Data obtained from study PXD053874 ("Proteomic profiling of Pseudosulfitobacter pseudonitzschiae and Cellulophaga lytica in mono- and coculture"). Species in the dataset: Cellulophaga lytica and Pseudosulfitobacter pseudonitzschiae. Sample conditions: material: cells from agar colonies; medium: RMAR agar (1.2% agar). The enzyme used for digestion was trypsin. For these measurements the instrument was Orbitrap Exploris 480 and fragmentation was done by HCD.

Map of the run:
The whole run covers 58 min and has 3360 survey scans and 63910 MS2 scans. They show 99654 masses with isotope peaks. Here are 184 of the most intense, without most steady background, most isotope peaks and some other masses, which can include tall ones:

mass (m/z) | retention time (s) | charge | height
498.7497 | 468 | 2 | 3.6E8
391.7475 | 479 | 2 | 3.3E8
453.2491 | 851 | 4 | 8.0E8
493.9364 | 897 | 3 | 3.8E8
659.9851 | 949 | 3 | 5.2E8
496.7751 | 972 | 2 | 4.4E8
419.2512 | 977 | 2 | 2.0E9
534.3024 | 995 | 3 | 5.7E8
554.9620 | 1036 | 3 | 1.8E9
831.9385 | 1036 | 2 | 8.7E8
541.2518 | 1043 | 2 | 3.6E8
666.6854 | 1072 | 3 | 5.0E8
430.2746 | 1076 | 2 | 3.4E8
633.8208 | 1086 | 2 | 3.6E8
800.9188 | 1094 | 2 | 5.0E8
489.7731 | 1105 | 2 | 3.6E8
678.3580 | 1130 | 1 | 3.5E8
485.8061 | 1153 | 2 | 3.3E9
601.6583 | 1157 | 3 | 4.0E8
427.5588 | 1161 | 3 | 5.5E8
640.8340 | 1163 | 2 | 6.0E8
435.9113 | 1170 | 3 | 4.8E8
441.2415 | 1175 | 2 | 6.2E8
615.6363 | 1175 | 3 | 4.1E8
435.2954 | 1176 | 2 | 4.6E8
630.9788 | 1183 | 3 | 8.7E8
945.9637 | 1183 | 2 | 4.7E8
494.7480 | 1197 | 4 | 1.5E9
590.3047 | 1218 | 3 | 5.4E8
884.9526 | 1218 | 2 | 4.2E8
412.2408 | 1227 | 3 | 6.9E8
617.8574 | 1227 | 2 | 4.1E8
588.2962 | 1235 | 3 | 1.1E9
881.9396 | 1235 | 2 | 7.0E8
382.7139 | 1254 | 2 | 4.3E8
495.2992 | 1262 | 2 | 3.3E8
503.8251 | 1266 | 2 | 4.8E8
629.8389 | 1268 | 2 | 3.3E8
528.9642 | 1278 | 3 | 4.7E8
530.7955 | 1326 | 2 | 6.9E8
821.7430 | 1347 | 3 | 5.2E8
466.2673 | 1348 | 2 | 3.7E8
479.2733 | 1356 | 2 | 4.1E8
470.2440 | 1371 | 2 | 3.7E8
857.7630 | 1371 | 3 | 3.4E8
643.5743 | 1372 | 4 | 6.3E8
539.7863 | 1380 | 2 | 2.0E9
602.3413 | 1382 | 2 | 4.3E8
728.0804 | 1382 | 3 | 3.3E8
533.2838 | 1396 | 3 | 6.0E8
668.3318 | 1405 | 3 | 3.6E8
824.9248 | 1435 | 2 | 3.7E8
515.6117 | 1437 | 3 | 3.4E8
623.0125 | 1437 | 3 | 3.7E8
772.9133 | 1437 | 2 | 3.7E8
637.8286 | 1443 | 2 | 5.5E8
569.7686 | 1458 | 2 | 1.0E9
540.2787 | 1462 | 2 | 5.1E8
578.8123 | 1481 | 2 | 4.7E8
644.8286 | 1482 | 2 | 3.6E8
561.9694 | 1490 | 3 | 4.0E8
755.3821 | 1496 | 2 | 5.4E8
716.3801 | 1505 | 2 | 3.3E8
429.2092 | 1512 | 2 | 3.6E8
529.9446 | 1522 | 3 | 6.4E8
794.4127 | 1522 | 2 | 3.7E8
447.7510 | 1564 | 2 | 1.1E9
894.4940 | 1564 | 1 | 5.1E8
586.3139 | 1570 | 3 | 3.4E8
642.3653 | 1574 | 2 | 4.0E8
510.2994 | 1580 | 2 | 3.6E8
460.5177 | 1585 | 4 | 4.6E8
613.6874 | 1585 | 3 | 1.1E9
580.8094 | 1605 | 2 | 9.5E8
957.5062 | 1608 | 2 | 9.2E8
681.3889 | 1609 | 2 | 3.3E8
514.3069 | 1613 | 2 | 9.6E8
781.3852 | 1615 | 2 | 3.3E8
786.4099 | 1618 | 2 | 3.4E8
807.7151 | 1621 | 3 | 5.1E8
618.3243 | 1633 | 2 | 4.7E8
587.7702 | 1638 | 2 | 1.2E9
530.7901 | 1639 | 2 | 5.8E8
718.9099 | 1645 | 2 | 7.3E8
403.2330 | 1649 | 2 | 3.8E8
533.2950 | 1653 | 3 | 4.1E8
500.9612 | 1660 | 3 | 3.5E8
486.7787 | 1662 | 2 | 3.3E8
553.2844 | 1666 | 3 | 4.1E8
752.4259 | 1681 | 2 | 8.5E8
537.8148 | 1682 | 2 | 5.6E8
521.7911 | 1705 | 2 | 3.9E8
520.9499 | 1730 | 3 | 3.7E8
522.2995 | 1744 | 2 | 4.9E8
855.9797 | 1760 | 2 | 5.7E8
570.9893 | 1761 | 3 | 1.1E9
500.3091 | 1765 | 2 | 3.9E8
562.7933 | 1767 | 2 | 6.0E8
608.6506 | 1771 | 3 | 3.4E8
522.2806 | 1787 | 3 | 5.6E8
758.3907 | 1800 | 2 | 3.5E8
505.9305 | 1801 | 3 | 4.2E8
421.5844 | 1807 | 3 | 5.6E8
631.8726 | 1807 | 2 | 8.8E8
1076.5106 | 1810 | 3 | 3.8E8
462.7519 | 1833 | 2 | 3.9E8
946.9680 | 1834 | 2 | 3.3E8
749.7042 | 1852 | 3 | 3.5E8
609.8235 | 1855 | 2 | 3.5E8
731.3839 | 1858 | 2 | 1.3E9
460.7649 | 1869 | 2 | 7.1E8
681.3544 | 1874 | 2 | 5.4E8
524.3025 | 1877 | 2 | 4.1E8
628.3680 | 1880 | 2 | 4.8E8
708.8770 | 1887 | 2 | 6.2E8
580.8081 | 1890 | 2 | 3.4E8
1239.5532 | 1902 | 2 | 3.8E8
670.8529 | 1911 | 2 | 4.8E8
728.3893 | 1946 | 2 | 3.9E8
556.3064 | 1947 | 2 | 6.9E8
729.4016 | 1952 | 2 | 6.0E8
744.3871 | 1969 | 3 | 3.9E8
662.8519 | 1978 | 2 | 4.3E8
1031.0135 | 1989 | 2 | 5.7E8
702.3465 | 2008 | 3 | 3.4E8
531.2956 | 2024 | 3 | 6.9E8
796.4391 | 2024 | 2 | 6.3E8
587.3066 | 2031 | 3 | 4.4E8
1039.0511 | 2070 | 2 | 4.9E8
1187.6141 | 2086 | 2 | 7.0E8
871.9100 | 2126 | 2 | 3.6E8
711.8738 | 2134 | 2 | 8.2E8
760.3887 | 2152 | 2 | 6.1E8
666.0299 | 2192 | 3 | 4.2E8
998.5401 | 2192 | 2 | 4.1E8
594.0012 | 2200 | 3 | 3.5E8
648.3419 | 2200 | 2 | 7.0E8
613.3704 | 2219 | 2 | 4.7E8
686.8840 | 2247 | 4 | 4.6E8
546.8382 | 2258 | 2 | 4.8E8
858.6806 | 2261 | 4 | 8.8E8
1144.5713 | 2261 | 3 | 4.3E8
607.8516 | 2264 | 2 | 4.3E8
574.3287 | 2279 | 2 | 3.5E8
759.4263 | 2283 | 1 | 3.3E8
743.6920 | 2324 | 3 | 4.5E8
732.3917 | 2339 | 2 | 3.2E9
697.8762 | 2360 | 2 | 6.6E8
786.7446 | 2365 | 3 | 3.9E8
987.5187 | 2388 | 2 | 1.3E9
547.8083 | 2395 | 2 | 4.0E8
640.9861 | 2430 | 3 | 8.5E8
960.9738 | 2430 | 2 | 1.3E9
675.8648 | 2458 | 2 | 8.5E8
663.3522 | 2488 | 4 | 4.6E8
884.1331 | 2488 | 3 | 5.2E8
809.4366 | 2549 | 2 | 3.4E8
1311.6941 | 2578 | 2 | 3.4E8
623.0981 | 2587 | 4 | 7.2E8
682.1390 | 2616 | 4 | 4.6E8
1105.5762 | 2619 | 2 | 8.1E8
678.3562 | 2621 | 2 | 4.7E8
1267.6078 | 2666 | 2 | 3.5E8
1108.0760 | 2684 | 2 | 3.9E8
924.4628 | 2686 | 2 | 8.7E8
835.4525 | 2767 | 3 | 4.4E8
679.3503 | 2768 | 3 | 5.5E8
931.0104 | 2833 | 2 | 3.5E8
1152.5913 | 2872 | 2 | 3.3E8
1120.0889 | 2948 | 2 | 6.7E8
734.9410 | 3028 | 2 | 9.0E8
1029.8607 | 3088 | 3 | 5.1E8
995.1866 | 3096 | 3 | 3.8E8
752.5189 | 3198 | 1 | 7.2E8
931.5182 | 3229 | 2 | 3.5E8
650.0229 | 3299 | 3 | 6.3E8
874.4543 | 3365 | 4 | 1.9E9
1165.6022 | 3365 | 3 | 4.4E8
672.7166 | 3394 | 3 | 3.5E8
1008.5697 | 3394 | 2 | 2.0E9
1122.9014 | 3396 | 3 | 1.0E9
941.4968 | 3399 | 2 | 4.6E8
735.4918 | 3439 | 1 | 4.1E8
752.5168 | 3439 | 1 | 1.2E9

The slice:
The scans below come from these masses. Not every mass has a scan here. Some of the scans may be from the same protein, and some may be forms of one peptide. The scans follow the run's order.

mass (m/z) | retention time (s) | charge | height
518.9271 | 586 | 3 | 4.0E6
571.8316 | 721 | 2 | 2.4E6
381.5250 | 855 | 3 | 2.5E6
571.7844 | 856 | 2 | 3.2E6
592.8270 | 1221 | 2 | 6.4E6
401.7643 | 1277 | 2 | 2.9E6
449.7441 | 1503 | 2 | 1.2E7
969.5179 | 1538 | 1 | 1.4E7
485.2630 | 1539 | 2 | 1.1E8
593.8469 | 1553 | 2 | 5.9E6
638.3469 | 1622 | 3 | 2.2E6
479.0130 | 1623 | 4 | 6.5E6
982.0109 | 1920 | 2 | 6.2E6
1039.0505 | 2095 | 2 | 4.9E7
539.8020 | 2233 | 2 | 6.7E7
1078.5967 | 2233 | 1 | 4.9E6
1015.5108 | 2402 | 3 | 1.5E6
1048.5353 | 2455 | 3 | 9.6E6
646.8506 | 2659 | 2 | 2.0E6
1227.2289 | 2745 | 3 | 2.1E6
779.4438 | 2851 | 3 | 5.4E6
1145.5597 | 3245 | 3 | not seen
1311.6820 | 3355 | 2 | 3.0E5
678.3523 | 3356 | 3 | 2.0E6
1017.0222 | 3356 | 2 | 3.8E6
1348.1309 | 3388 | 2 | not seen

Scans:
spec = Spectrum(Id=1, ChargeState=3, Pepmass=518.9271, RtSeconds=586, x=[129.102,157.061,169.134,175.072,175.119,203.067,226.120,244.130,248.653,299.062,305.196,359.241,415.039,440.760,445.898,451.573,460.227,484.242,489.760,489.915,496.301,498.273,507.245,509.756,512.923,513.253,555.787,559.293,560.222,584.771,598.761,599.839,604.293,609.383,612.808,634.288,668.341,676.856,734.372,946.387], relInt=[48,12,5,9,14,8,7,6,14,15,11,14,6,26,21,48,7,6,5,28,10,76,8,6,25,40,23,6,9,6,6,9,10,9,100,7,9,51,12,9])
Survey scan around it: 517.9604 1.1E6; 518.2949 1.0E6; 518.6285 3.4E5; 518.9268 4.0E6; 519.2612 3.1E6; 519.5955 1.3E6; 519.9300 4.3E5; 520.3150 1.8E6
Match: unknown

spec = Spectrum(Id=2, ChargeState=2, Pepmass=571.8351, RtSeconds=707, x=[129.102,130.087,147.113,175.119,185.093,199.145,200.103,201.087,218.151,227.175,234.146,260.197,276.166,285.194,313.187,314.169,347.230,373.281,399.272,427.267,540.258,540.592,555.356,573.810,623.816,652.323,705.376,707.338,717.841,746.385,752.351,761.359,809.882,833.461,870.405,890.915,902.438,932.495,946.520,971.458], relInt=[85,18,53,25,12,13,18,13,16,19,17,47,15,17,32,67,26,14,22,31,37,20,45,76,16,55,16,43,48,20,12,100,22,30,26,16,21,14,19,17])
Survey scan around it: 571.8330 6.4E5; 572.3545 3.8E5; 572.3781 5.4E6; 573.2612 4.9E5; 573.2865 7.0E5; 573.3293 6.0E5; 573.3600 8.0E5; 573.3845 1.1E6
Match: not identified

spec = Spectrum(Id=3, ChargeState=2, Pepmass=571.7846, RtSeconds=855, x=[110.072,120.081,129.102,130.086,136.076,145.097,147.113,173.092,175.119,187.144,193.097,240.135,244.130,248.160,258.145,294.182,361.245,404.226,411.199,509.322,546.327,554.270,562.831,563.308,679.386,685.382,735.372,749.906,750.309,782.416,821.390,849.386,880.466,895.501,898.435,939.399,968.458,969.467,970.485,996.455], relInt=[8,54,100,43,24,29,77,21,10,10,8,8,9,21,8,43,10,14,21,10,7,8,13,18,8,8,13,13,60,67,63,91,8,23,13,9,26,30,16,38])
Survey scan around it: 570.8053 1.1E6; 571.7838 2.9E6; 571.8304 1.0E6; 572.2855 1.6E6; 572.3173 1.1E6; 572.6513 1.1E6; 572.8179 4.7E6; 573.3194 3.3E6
Match: GYDRGSNVFK
Reliability: probable
Lower-ranked matches: none in contention
Protein: Conserved repeat domain protein (Celly_0085, F0RFW0)
Peak annotations: 129.102 y1-H2O+, 849.386 b8+, 147.113 y1+, 821.390 a8+, 120.081 immonium F, 130.086 y1-NH3+, 294.182 y2+, 996.455 b9+, 969.467 a9+ iso1, 968.458 a9+, 136.076 immonium Y, 404.226 y7++, 193.097 a2+

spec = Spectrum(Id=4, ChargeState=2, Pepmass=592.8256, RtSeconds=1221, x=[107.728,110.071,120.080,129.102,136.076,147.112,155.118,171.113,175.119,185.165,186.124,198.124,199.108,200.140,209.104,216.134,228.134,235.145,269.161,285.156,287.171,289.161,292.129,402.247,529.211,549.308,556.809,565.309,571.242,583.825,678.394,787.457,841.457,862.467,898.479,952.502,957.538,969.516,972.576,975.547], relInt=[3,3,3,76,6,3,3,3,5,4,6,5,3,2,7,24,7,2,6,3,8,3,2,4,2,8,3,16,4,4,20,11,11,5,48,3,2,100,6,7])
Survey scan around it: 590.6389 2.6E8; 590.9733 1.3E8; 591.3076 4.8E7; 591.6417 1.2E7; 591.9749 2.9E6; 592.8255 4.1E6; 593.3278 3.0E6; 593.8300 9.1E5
Match: SKAGYLYLNR
Reliability: confident
Lower-ranked matches: none in contention
Protein: Conserved repeat domain protein (Celly_0085, F0RFW0)
Peak annotations: 969.516 y8+, 898.479 y7+, 216.134 b2+, 678.394 y5+, 565.309 y4+, 841.457 y6+, 549.308 y9++, 287.171 b3+, 228.134 int. LN, 269.161 b3-H2O+, 136.076 immonium Y, 198.124 b2-H2O+, 175.119 y1+, 402.247 y3+, 583.825 prec-H2O++, 199.108 b2-NH3+, 289.161 y2+, 292.129 int. AGY, 200.140 int. KA

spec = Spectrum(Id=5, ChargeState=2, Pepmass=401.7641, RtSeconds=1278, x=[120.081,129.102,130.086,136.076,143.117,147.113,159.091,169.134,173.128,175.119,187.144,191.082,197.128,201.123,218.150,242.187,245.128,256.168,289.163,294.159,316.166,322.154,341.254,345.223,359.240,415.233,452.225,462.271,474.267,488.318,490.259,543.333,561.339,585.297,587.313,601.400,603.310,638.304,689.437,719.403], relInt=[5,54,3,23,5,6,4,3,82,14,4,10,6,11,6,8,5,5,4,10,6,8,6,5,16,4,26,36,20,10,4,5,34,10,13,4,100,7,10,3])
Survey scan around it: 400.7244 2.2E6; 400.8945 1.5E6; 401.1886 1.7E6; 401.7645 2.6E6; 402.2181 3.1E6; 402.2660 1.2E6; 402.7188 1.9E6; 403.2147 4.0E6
Match: LKVPFAK
Reliability: confident
Lower-ranked matches: none in contention
Protein: Permease YjgP/YjgQ family protein (Celly_3036, F0RDB1)
Peak annotations: 129.102 y1-H2O+, 462.271 y4+, 561.339 y5+, 201.123 y2-NH3+, 689.437 y6+, 242.187 b2+, 218.150 y2+, 147.113 y1+, 316.166 int. PFA, 341.254 b3+, 345.223 y6++, 120.081 immonium F, 415.233 int. VPFA, 130.086 y1-NH3+

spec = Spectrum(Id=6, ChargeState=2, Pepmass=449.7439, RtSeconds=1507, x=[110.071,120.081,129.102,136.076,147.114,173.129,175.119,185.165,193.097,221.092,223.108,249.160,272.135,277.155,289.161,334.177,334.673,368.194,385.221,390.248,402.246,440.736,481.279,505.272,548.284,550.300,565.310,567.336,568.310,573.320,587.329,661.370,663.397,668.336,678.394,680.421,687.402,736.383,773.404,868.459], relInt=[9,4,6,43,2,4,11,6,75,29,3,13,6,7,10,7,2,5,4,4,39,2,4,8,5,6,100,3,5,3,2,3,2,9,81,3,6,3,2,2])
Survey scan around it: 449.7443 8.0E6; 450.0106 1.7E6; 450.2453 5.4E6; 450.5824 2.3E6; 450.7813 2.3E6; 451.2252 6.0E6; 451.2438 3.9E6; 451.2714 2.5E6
Against scan 4, the neutral mass is about 286.16 Da lighter. Recurring here: that scan's y1+, y2+, y3+, y4+ and y5+.
Match: GYLYLNR
Reliability: confident
Lower-ranked matches: none in contention
Protein: Conserved repeat domain protein (Celly_0085, F0RFW0)
Peak annotations: 565.310 y4+, 678.394 y5+, 193.097 a2+, 136.076 immonium Y, 402.246 y3+, 221.092 b2+, 249.160 int. YL-CO, 175.119 y1+, 289.161 y2+, 334.177 b3+, 277.155 int. YL, 272.135 y2-NH3+, 548.284 y4-NH3+, 385.221 y3-NH3+, 661.370 y5-NH3+, 440.736 prec-H2O++

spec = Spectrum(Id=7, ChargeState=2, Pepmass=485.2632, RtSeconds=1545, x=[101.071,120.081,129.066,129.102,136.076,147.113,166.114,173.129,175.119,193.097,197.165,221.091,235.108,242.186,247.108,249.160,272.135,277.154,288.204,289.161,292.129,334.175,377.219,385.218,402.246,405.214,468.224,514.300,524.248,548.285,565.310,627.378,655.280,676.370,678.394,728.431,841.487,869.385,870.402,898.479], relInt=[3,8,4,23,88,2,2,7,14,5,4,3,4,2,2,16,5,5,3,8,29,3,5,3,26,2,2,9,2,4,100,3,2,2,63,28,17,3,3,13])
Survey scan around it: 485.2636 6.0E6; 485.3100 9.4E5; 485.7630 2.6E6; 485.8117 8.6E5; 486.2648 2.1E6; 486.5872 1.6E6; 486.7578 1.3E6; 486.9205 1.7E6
Against scan 6, this peptide measures about 71.04 Da heavier. The peaks in common include scan 6's y1+, y2+, y3+, y4+ and y5+. Shifted by that mass: scan 6's b2+ to 292.129 (b3+ here), b3+ to 405.214 (b4+ here).
Match: AGYLYLNR
Reliability: confident
Lower-ranked matches: none in contention
Protein: Conserved repeat domain protein (Celly_0085, F0RFW0)
Peak annotations: 565.310 y4+, 136.076 immonium Y, 678.394 y5+, 292.129 b3+, 402.246 y3+, 249.160 int. YL-CO, 175.119 y1+, 898.479 y7+, 289.161 y2+, 277.154 int. YL, 377.219 a4+, 193.097 int. GY-CO, 272.135 y2-NH3+, 548.285 y4-NH3+, 129.066 b2+, 221.091 int. GY, 101.071 a2+, 334.175 int. GYL, 385.218 y3-NH3+, 405.214 b4+

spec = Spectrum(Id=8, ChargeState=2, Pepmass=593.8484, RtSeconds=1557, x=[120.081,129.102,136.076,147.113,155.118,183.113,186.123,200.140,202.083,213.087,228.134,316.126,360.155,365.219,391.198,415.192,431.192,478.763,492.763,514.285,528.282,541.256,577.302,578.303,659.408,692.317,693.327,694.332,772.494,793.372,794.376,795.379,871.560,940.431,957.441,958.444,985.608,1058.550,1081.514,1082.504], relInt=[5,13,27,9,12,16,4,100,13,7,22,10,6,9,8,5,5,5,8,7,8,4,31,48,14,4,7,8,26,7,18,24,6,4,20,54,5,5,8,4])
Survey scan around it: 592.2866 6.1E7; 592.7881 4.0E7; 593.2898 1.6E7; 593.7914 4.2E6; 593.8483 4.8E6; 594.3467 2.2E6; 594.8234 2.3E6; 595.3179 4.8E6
Match: SNNVISNVVIK
Reliability: probable
Lower-ranked matches: none in contention
Protein: Permease YjgP/YjgQ family protein (Celly_3036, F0RDB1)
Peak annotations: 772.494 y7+, 659.408 y6+, 202.083 b2+, 129.102 y1-H2O+, 316.126 b3+, 147.113 y1+, 528.282 b5+, 871.560 y8+, 415.192 b4+, 985.608 y9+
Further peaks fit a co-eluting peptide: NLYTDPDFAK (2+), giving 228.134 b2+, 365.219 y3+, 391.198 b3+, 577.302 y5+, 793.372 y7+

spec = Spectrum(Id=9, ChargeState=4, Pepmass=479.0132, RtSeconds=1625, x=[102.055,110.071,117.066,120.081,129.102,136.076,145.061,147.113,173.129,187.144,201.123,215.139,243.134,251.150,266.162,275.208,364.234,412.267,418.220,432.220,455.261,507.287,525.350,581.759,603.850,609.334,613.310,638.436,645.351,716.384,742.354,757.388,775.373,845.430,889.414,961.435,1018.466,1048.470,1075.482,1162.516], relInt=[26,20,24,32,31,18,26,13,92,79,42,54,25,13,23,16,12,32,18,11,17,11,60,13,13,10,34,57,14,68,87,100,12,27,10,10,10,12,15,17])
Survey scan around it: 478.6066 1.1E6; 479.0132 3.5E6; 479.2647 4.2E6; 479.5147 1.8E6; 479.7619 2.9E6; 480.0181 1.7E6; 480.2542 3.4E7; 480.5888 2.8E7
Match: SGENDRFLENIIIHKK
Reliability: confident
Lower-ranked matches: none in contention
Protein: Permease YjgP/YjgQ family protein (Celly_3036, F0RDB1)
Peak annotations: 525.350 y4+, 638.436 y5+, 120.081 immonium F, 412.267 y3+, 129.102 y1-H2O+, 145.061 b2+, 102.055 immonium E, 117.066 a2+, 110.071 immonium H, 1162.516 b10+, 275.208 y2+, 581.759 b10++, 147.113 y1+, 364.234 int. IIH, 1048.470 b9+, 609.334 y15+++

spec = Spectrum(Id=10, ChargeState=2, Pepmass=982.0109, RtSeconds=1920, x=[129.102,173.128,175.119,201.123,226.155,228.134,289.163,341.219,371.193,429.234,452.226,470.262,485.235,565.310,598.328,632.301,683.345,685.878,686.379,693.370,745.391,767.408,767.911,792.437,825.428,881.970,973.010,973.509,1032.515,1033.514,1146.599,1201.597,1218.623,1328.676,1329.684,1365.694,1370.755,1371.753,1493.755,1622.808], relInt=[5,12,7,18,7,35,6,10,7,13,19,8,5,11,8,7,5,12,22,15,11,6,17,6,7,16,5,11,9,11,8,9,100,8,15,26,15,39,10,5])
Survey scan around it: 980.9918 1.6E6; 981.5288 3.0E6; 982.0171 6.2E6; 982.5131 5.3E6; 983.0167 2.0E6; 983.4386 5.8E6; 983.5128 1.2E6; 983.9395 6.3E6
Match: INIEQFPNNTVQIYNR
Reliability: confident
Lower-ranked matches: none in contention
Protein: Conserved repeat domain protein (Celly_0085, F0RFW0)
Peak annotations: 1218.623 y10+, 228.134 b2+, 1365.694 y11+, 452.226 y3+, 201.123 int. TV, 693.370 y5+, 173.128 int. TV-CO, 745.391 b6+, 565.310 y4+, 973.509 prec-H2O++ iso1, 341.219 b3+, 1493.755 y12+, 1201.597 y10-NH3+, 470.262 b4+, 598.328 b5+, 371.193 int. IEQ, 175.119 y1+, 792.437 y6+, 289.163 y2+, 485.235 int. NIEQ, 1622.808 y13+, 683.345 y11++, 973.010 prec-H2O++

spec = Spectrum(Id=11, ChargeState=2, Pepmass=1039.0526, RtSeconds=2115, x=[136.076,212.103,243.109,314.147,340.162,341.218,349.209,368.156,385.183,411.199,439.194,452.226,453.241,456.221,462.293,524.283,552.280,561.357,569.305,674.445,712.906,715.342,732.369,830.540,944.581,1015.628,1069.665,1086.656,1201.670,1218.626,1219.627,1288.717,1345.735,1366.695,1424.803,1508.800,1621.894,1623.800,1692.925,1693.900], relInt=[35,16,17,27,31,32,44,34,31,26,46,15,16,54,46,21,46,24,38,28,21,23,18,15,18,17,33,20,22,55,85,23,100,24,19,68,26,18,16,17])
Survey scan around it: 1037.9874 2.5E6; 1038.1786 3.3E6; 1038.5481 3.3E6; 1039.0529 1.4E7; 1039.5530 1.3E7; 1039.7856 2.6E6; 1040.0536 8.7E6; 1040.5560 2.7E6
Match: IINIEQFPNNTVQIYNR via the M+1 peak
Reliability: unlikely
Lower-ranked matches: none in contention
Protein: Conserved repeat domain protein (Celly_0085, F0RFW0), if the peptide is right
Peak annotations: 1219.627 y10+ iso1, 1218.626 y10+, 552.280 y9-H2O++, 136.076 immonium Y, 341.218 b3+, 1366.695 b12-NH3+, 452.226 y3+

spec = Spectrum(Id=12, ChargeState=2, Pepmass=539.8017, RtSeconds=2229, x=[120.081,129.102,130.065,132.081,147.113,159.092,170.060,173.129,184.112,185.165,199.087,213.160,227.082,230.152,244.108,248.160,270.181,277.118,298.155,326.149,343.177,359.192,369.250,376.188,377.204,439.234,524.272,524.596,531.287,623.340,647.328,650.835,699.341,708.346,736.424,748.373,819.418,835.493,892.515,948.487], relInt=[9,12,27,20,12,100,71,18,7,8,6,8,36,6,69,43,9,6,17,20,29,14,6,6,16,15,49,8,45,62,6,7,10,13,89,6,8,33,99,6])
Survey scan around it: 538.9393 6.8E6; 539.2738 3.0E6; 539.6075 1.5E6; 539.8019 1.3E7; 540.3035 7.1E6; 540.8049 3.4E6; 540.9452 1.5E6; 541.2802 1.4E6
Match: WGVIVFETK
Reliability: confident
Lower-ranked matches: none in contention
Protein: Conserved repeat domain protein (Celly_0085, F0RFW0)
Peak annotations: 159.092 immonium W, 892.515 y8+, 736.424 y6+, 244.108 b2+, 623.340 y5+, 524.272 y4+, 531.287 prec-NH3++, 248.160 y2+, 835.493 y7+, 343.177 b3+, 377.204 y3+, 359.192 y3-H2O+, 129.102 y1-H2O+, 147.113 y1+, 270.181 int. GVI, 120.081 immonium F, 213.160 int. VI, 185.165 int. VI-CO, 277.118 int. FE, 369.250 int. GVIV, 230.152 y2-H2O+, 376.188 int. VFE

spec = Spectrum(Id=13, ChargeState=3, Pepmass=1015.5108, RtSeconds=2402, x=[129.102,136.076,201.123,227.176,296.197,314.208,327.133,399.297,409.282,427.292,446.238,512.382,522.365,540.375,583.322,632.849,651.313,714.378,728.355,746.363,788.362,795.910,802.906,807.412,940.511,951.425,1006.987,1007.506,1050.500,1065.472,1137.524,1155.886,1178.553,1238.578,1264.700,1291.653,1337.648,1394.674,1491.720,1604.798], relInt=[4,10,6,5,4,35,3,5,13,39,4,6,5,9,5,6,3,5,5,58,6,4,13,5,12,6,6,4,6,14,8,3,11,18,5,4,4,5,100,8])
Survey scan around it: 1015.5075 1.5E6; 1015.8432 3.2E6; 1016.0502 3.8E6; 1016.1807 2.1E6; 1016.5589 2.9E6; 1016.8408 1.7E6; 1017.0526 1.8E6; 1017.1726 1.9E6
Match: VINKNEELPAGVYYYIINYNNNGQNK
Reliability: probable
Lower-ranked matches: none in contention
Protein: Conserved repeat domain protein (Celly_0085, F0RFW0)
Peak annotations: 1238.578 y21++, 1065.472 y9+, 940.511 b8+, 1178.553 y10+, 136.076 immonium Y, 951.425 y8+, 632.849 b12++, 788.362 y7+, 1264.700 b12+, 714.378 b13++, 583.322 b11++, 1291.653 y11+, 129.102 y1-H2O+, 446.238 y4+, 795.910 b14++, 651.313 int. PAGVYY

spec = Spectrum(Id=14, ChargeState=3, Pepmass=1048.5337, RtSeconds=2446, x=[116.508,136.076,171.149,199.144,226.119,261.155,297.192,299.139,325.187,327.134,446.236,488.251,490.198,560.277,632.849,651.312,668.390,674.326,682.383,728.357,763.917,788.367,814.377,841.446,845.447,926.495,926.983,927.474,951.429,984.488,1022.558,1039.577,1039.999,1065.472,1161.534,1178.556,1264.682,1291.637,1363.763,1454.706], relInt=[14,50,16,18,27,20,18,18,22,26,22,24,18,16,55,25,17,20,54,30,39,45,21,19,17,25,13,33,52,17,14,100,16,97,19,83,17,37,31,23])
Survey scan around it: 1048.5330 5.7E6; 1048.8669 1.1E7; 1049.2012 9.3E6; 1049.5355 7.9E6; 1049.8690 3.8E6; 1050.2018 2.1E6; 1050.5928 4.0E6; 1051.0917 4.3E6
Against scan 13, this peptide measures about 99.07 Da heavier. Recurring here: scan 13's y4+, y7+, y8+, y9+, y10+ and y11+. Shifted by that mass, divided by the ion's charge: that scan's b8+ to 1039.577 (b9+ here), b11++ to 632.849 (b12++ here), b12+ to 1363.763 (b13+ here), b12++ to 682.383 (b13++ here), b13++ to 763.917 (b14++ here).
Match: VVINKNEELPAGVYYYIINYNNNGQNK
Reliability: confident
Lower-ranked matches: none in contention
Protein: Conserved repeat domain protein (Celly_0085, F0RFW0)
Peak annotations: 1039.577 b9+, 1065.472 y9+, 1178.556 y10+, 632.849 b12++, 682.383 b13++, 951.429 y8+, 136.076 immonium Y, 788.367 y7+, 763.917 b14++, 1291.637 y11+, 1363.763 b13+, 226.119 int. PAG, 327.134 int. YY, 651.312 int. PAGVYY, 926.495 b8+, 488.251 int. PAGVY, 1454.706 y12+, 325.187 int. PAGV, 446.236 y4+, 674.326 y6+, 261.155 y2+, 1161.534 y10-NH3+, 199.144 b2+, 299.139 int. YY-CO, 490.198 int. YYY, 845.447 b15++, 1264.682 b12+, 171.149 a2+, 560.277 y5+, 1022.558 b9-NH3+, 926.983 b16++

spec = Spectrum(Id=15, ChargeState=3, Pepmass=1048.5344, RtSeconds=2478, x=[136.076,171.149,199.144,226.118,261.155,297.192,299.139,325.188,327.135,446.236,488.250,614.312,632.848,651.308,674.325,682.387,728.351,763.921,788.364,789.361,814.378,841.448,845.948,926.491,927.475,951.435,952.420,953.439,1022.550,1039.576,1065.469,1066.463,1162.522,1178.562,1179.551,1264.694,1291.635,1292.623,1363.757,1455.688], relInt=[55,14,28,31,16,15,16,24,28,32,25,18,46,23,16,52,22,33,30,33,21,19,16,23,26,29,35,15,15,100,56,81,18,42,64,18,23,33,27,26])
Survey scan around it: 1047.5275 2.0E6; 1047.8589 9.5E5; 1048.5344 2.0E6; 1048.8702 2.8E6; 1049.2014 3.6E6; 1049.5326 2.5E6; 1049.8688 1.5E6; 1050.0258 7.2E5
The same precursor as scan 14. Recurring here: that scan's y2+, y4+, y6+, y7+, y8+, y9+, y10+ and y11+.
Match: VVINKNEELPAGVYYYIINYNNNGQNK
Reliability: confident
Lower-ranked matches: none in contention
Protein: Conserved repeat domain protein (Celly_0085, F0RFW0)
Peak annotations: 1039.576 b9+, 1065.469 y9+, 136.076 immonium Y, 682.387 b13++, 632.848 b12++, 1178.562 y10+, 763.921 b14++, 446.236 y4+, 226.118 int. PAG, 788.364 y7+, 951.435 y8+, 327.135 int. YY, 199.144 b2+, 1363.757 b13+, 488.250 int. PAGVY, 325.188 int. PAGV, 1291.635 y11+, 926.491 b8+, 1264.694 b12+, 261.155 y2+, 299.139 int. YY-CO, 674.325 y6+, 1022.550 b9-NH3+, 171.149 a2+

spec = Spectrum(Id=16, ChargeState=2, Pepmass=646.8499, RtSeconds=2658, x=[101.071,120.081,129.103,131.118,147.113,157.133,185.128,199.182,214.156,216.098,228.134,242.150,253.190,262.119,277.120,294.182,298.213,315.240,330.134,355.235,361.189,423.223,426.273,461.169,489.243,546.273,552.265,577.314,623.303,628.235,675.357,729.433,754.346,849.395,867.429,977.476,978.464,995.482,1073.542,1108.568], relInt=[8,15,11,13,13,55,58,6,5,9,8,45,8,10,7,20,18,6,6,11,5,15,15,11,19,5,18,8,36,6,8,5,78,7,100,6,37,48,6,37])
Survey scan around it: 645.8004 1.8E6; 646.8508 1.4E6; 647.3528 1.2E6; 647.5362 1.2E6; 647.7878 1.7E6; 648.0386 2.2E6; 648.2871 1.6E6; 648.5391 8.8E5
Match: ALLQIMAEEFK
Reliability: confident
Lower-ranked matches: none in contention
Protein: prephenate dehydratase (Celly_1983, F0RDP4)
Peak annotations: 867.429 y7+, 754.346 y6+, 185.128 b2+, 157.133 a2+, 995.482 y8+, 242.150 int. LQ, 978.464 y8-NH3+, 1108.568 y9+, 623.303 y5+, 294.182 y2+, 489.243 y8-H2O++, 298.213 b3+, 552.265 y4+, 120.081 immonium F, 426.273 b4+, 423.223 y3+, 147.113 y1+, 129.103 y1-H2O+, 461.169 int. MAEE, 355.235 int. LLQ, 101.071 immonium Q, 277.120 int. EF, 977.476 y8-H2O+, 546.273 y9-NH3++, 214.156 int. LQ-CO

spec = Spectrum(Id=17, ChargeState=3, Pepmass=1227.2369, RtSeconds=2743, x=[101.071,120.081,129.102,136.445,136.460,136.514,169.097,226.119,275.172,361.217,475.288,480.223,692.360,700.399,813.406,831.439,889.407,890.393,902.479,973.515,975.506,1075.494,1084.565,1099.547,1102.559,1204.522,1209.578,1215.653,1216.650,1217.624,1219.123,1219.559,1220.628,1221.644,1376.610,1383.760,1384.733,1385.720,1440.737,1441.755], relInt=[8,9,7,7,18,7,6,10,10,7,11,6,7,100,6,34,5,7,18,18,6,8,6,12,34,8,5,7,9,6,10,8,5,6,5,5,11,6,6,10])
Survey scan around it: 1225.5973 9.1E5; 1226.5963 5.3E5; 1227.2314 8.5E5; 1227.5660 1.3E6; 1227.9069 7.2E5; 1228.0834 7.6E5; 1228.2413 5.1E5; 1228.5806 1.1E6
Match: not identified

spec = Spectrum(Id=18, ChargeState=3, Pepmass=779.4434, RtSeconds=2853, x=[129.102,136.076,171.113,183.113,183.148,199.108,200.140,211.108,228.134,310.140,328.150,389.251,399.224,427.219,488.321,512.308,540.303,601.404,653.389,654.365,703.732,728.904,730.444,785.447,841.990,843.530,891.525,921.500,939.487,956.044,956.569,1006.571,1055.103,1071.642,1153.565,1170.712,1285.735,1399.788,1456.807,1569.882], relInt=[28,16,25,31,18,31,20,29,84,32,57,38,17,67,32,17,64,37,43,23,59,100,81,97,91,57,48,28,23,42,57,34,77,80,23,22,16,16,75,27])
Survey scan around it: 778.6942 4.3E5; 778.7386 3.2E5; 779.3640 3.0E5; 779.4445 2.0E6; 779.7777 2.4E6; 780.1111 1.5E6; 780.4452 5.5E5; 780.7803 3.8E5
Match: unknown

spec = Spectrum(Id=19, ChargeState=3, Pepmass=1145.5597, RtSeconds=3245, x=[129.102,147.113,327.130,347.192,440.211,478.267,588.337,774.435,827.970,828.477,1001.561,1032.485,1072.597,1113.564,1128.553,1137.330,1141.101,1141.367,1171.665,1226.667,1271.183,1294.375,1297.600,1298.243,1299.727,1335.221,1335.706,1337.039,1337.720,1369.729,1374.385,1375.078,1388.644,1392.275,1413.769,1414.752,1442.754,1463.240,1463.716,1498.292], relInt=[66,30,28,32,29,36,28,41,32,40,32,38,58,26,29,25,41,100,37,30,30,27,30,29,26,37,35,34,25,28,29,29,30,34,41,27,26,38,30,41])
Match: none found

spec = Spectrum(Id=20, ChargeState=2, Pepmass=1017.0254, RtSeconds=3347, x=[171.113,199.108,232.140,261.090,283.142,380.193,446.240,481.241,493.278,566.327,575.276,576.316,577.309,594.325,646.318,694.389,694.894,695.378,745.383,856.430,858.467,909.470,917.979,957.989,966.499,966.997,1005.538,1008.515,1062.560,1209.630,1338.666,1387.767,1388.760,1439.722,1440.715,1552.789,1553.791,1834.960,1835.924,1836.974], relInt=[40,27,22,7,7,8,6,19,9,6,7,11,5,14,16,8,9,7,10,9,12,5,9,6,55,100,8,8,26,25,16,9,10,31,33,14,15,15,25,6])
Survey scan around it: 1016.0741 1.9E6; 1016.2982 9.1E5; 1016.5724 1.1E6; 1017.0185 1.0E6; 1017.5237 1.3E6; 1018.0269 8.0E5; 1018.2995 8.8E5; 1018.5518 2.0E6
Match: MLGMNVEPVFGIKGRGDGR
Reliability: possible
Lower-ranked matches: none in contention
Protein: Tricarboxylate transporter (JQX14_23885, A0A9Q2P6Y3, Pseudosulfitobacter pseudonitzschiae), if the peptide is right
Peak annotations: 232.140 y2+, 646.318 b6+, 1388.760 y13+ iso1, 1387.767 y13+, 694.894 y13++ iso1, 1008.515 prec-NH3++, 694.389 y13++

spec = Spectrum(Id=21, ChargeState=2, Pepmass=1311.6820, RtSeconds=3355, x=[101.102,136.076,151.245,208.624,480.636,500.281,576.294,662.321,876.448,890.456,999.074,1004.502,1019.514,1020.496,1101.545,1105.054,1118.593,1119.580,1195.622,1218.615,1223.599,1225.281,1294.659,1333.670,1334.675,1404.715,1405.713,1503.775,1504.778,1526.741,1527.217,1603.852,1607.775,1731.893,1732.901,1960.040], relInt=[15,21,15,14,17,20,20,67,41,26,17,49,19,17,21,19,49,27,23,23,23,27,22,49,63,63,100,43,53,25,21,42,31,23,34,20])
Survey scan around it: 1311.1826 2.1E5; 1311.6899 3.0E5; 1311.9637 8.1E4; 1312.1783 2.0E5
Match: VASELYNLEVVASEIQTISNNATR via the M+1 peak
Reliability: probable
Lower-ranked matches: none in contention
Protein: prephenate dehydratase (Celly_1983, F0RDP4)
Peak annotations: 1405.713 y13+ iso1, 662.321 y6+, 1404.715 y13+, 1334.675 y12+ iso1, 1504.778 b14+, 1118.593 b10+, 1333.670 y12+, 1004.502 y9+, 1503.775 y14+, 876.448 y8+, 1732.901 y16+ iso1, 890.456 b8+, 1731.893 y16+, 136.076 immonium Y, 1101.545 b10-NH3+, 1960.040 b18+, 500.281 b5+, 1019.514 b9+

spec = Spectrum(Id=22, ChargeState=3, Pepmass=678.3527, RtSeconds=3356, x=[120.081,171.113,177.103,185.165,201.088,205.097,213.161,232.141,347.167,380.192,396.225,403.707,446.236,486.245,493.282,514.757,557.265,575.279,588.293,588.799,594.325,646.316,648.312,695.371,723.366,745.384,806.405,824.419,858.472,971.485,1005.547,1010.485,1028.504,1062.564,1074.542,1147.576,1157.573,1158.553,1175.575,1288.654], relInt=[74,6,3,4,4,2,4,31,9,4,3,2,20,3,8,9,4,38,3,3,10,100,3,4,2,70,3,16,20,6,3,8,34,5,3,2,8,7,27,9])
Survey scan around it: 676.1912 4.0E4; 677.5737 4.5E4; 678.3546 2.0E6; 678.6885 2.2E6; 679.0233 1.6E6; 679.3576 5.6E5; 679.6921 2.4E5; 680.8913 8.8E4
Match: unknown

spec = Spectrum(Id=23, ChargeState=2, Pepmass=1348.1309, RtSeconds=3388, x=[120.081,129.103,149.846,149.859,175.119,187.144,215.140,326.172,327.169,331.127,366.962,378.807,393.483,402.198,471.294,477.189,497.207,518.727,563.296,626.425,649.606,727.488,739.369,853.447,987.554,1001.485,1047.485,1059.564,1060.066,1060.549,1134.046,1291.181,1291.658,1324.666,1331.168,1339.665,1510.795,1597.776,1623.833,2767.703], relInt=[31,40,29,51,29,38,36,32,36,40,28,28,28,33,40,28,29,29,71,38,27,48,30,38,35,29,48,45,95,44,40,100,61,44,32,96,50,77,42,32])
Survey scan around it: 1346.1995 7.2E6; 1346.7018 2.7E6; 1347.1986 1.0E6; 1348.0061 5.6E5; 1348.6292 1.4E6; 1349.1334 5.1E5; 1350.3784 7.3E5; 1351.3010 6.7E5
Match: no reliable match

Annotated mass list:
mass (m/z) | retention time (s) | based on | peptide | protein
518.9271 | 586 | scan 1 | unlabelled | -
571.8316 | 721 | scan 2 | unlabelled | -
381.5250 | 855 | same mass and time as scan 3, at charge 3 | GYDRGSNVFK | Conserved repeat domain protein (F0RFW0)
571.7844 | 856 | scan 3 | GYDRGSNVFK | Conserved repeat domain protein (F0RFW0)
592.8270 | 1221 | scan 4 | SKAGYLYLNR | Conserved repeat domain protein (F0RFW0)
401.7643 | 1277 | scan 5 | LKVPFAK | Permease YjgP/YjgQ family protein (F0RDB1)
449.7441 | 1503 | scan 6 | GYLYLNR | Conserved repeat domain protein (F0RFW0)
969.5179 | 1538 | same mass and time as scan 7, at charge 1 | AGYLYLNR | Conserved repeat domain protein (F0RFW0)
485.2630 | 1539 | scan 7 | AGYLYLNR | Conserved repeat domain protein (F0RFW0)
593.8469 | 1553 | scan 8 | SNNVISNVVIK | Permease YjgP/YjgQ family protein (F0RDB1)
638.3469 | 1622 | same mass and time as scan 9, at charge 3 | SGENDRFLENIIIHKK | Permease YjgP/YjgQ family protein (F0RDB1)
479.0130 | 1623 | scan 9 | SGENDRFLENIIIHKK | Permease YjgP/YjgQ family protein (F0RDB1)
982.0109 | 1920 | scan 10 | INIEQFPNNTVQIYNR | Conserved repeat domain protein (F0RFW0)
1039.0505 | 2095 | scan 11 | IINIEQFPNNTVQIYNR via the M+1 peak (only a guess) | Conserved repeat domain protein (F0RFW0), if the peptide is right
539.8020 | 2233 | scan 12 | WGVIVFETK | Conserved repeat domain protein (F0RFW0)
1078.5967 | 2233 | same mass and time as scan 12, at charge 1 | WGVIVFETK | Conserved repeat domain protein (F0RFW0)
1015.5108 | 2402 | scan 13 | VINKNEELPAGVYYYIINYNNNGQNK | Conserved repeat domain protein (F0RFW0)
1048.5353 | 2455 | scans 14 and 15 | VVINKNEELPAGVYYYIINYNNNGQNK | Conserved repeat domain protein (F0RFW0)
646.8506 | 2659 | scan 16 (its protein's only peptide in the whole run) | ALLQIMAEEFK | prephenate dehydratase (F0RDP4) (rests on one peptide)
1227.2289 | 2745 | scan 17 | unlabelled | -
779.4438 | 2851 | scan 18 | unlabelled | -
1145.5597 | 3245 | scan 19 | unlabelled | -
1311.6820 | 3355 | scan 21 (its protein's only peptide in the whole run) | VASELYNLEVVASEIQTISNNATR via the M+1 peak | prephenate dehydratase (F0RDP4) (rests on one peptide)
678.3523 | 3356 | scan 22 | unlabelled | -
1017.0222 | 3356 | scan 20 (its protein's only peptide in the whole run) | MLGMNVEPVFGIKGRGDGR (uncertain) | Tricarboxylate transporter (A0A9Q2P6Y3), if the peptide is right (rests on one peptide)
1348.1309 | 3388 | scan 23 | unlabelled | -

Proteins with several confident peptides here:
- Scans 3, 4, 6, 7, 10, 12, 13, 14 and 15: 8 peptides of Conserved repeat domain protein (Celly_0085, F0RFW0). These scans cover residues 2189-2223 and 2230-2266 of its 2266 residues. Scan 11 may belong here too.
- Scans 5, 8 and 9: 3 peptides of Permease YjgP/YjgQ family protein (Celly_3036, F0RDB1). These scans cover residues 141-167 and 204-210 of its 478 residues.
- Scans 16 and 21: 2 peptides of prephenate dehydratase (Celly_1983, F0RDP4). These scans cover residues 152-175 and 255-265 of its 275 residues.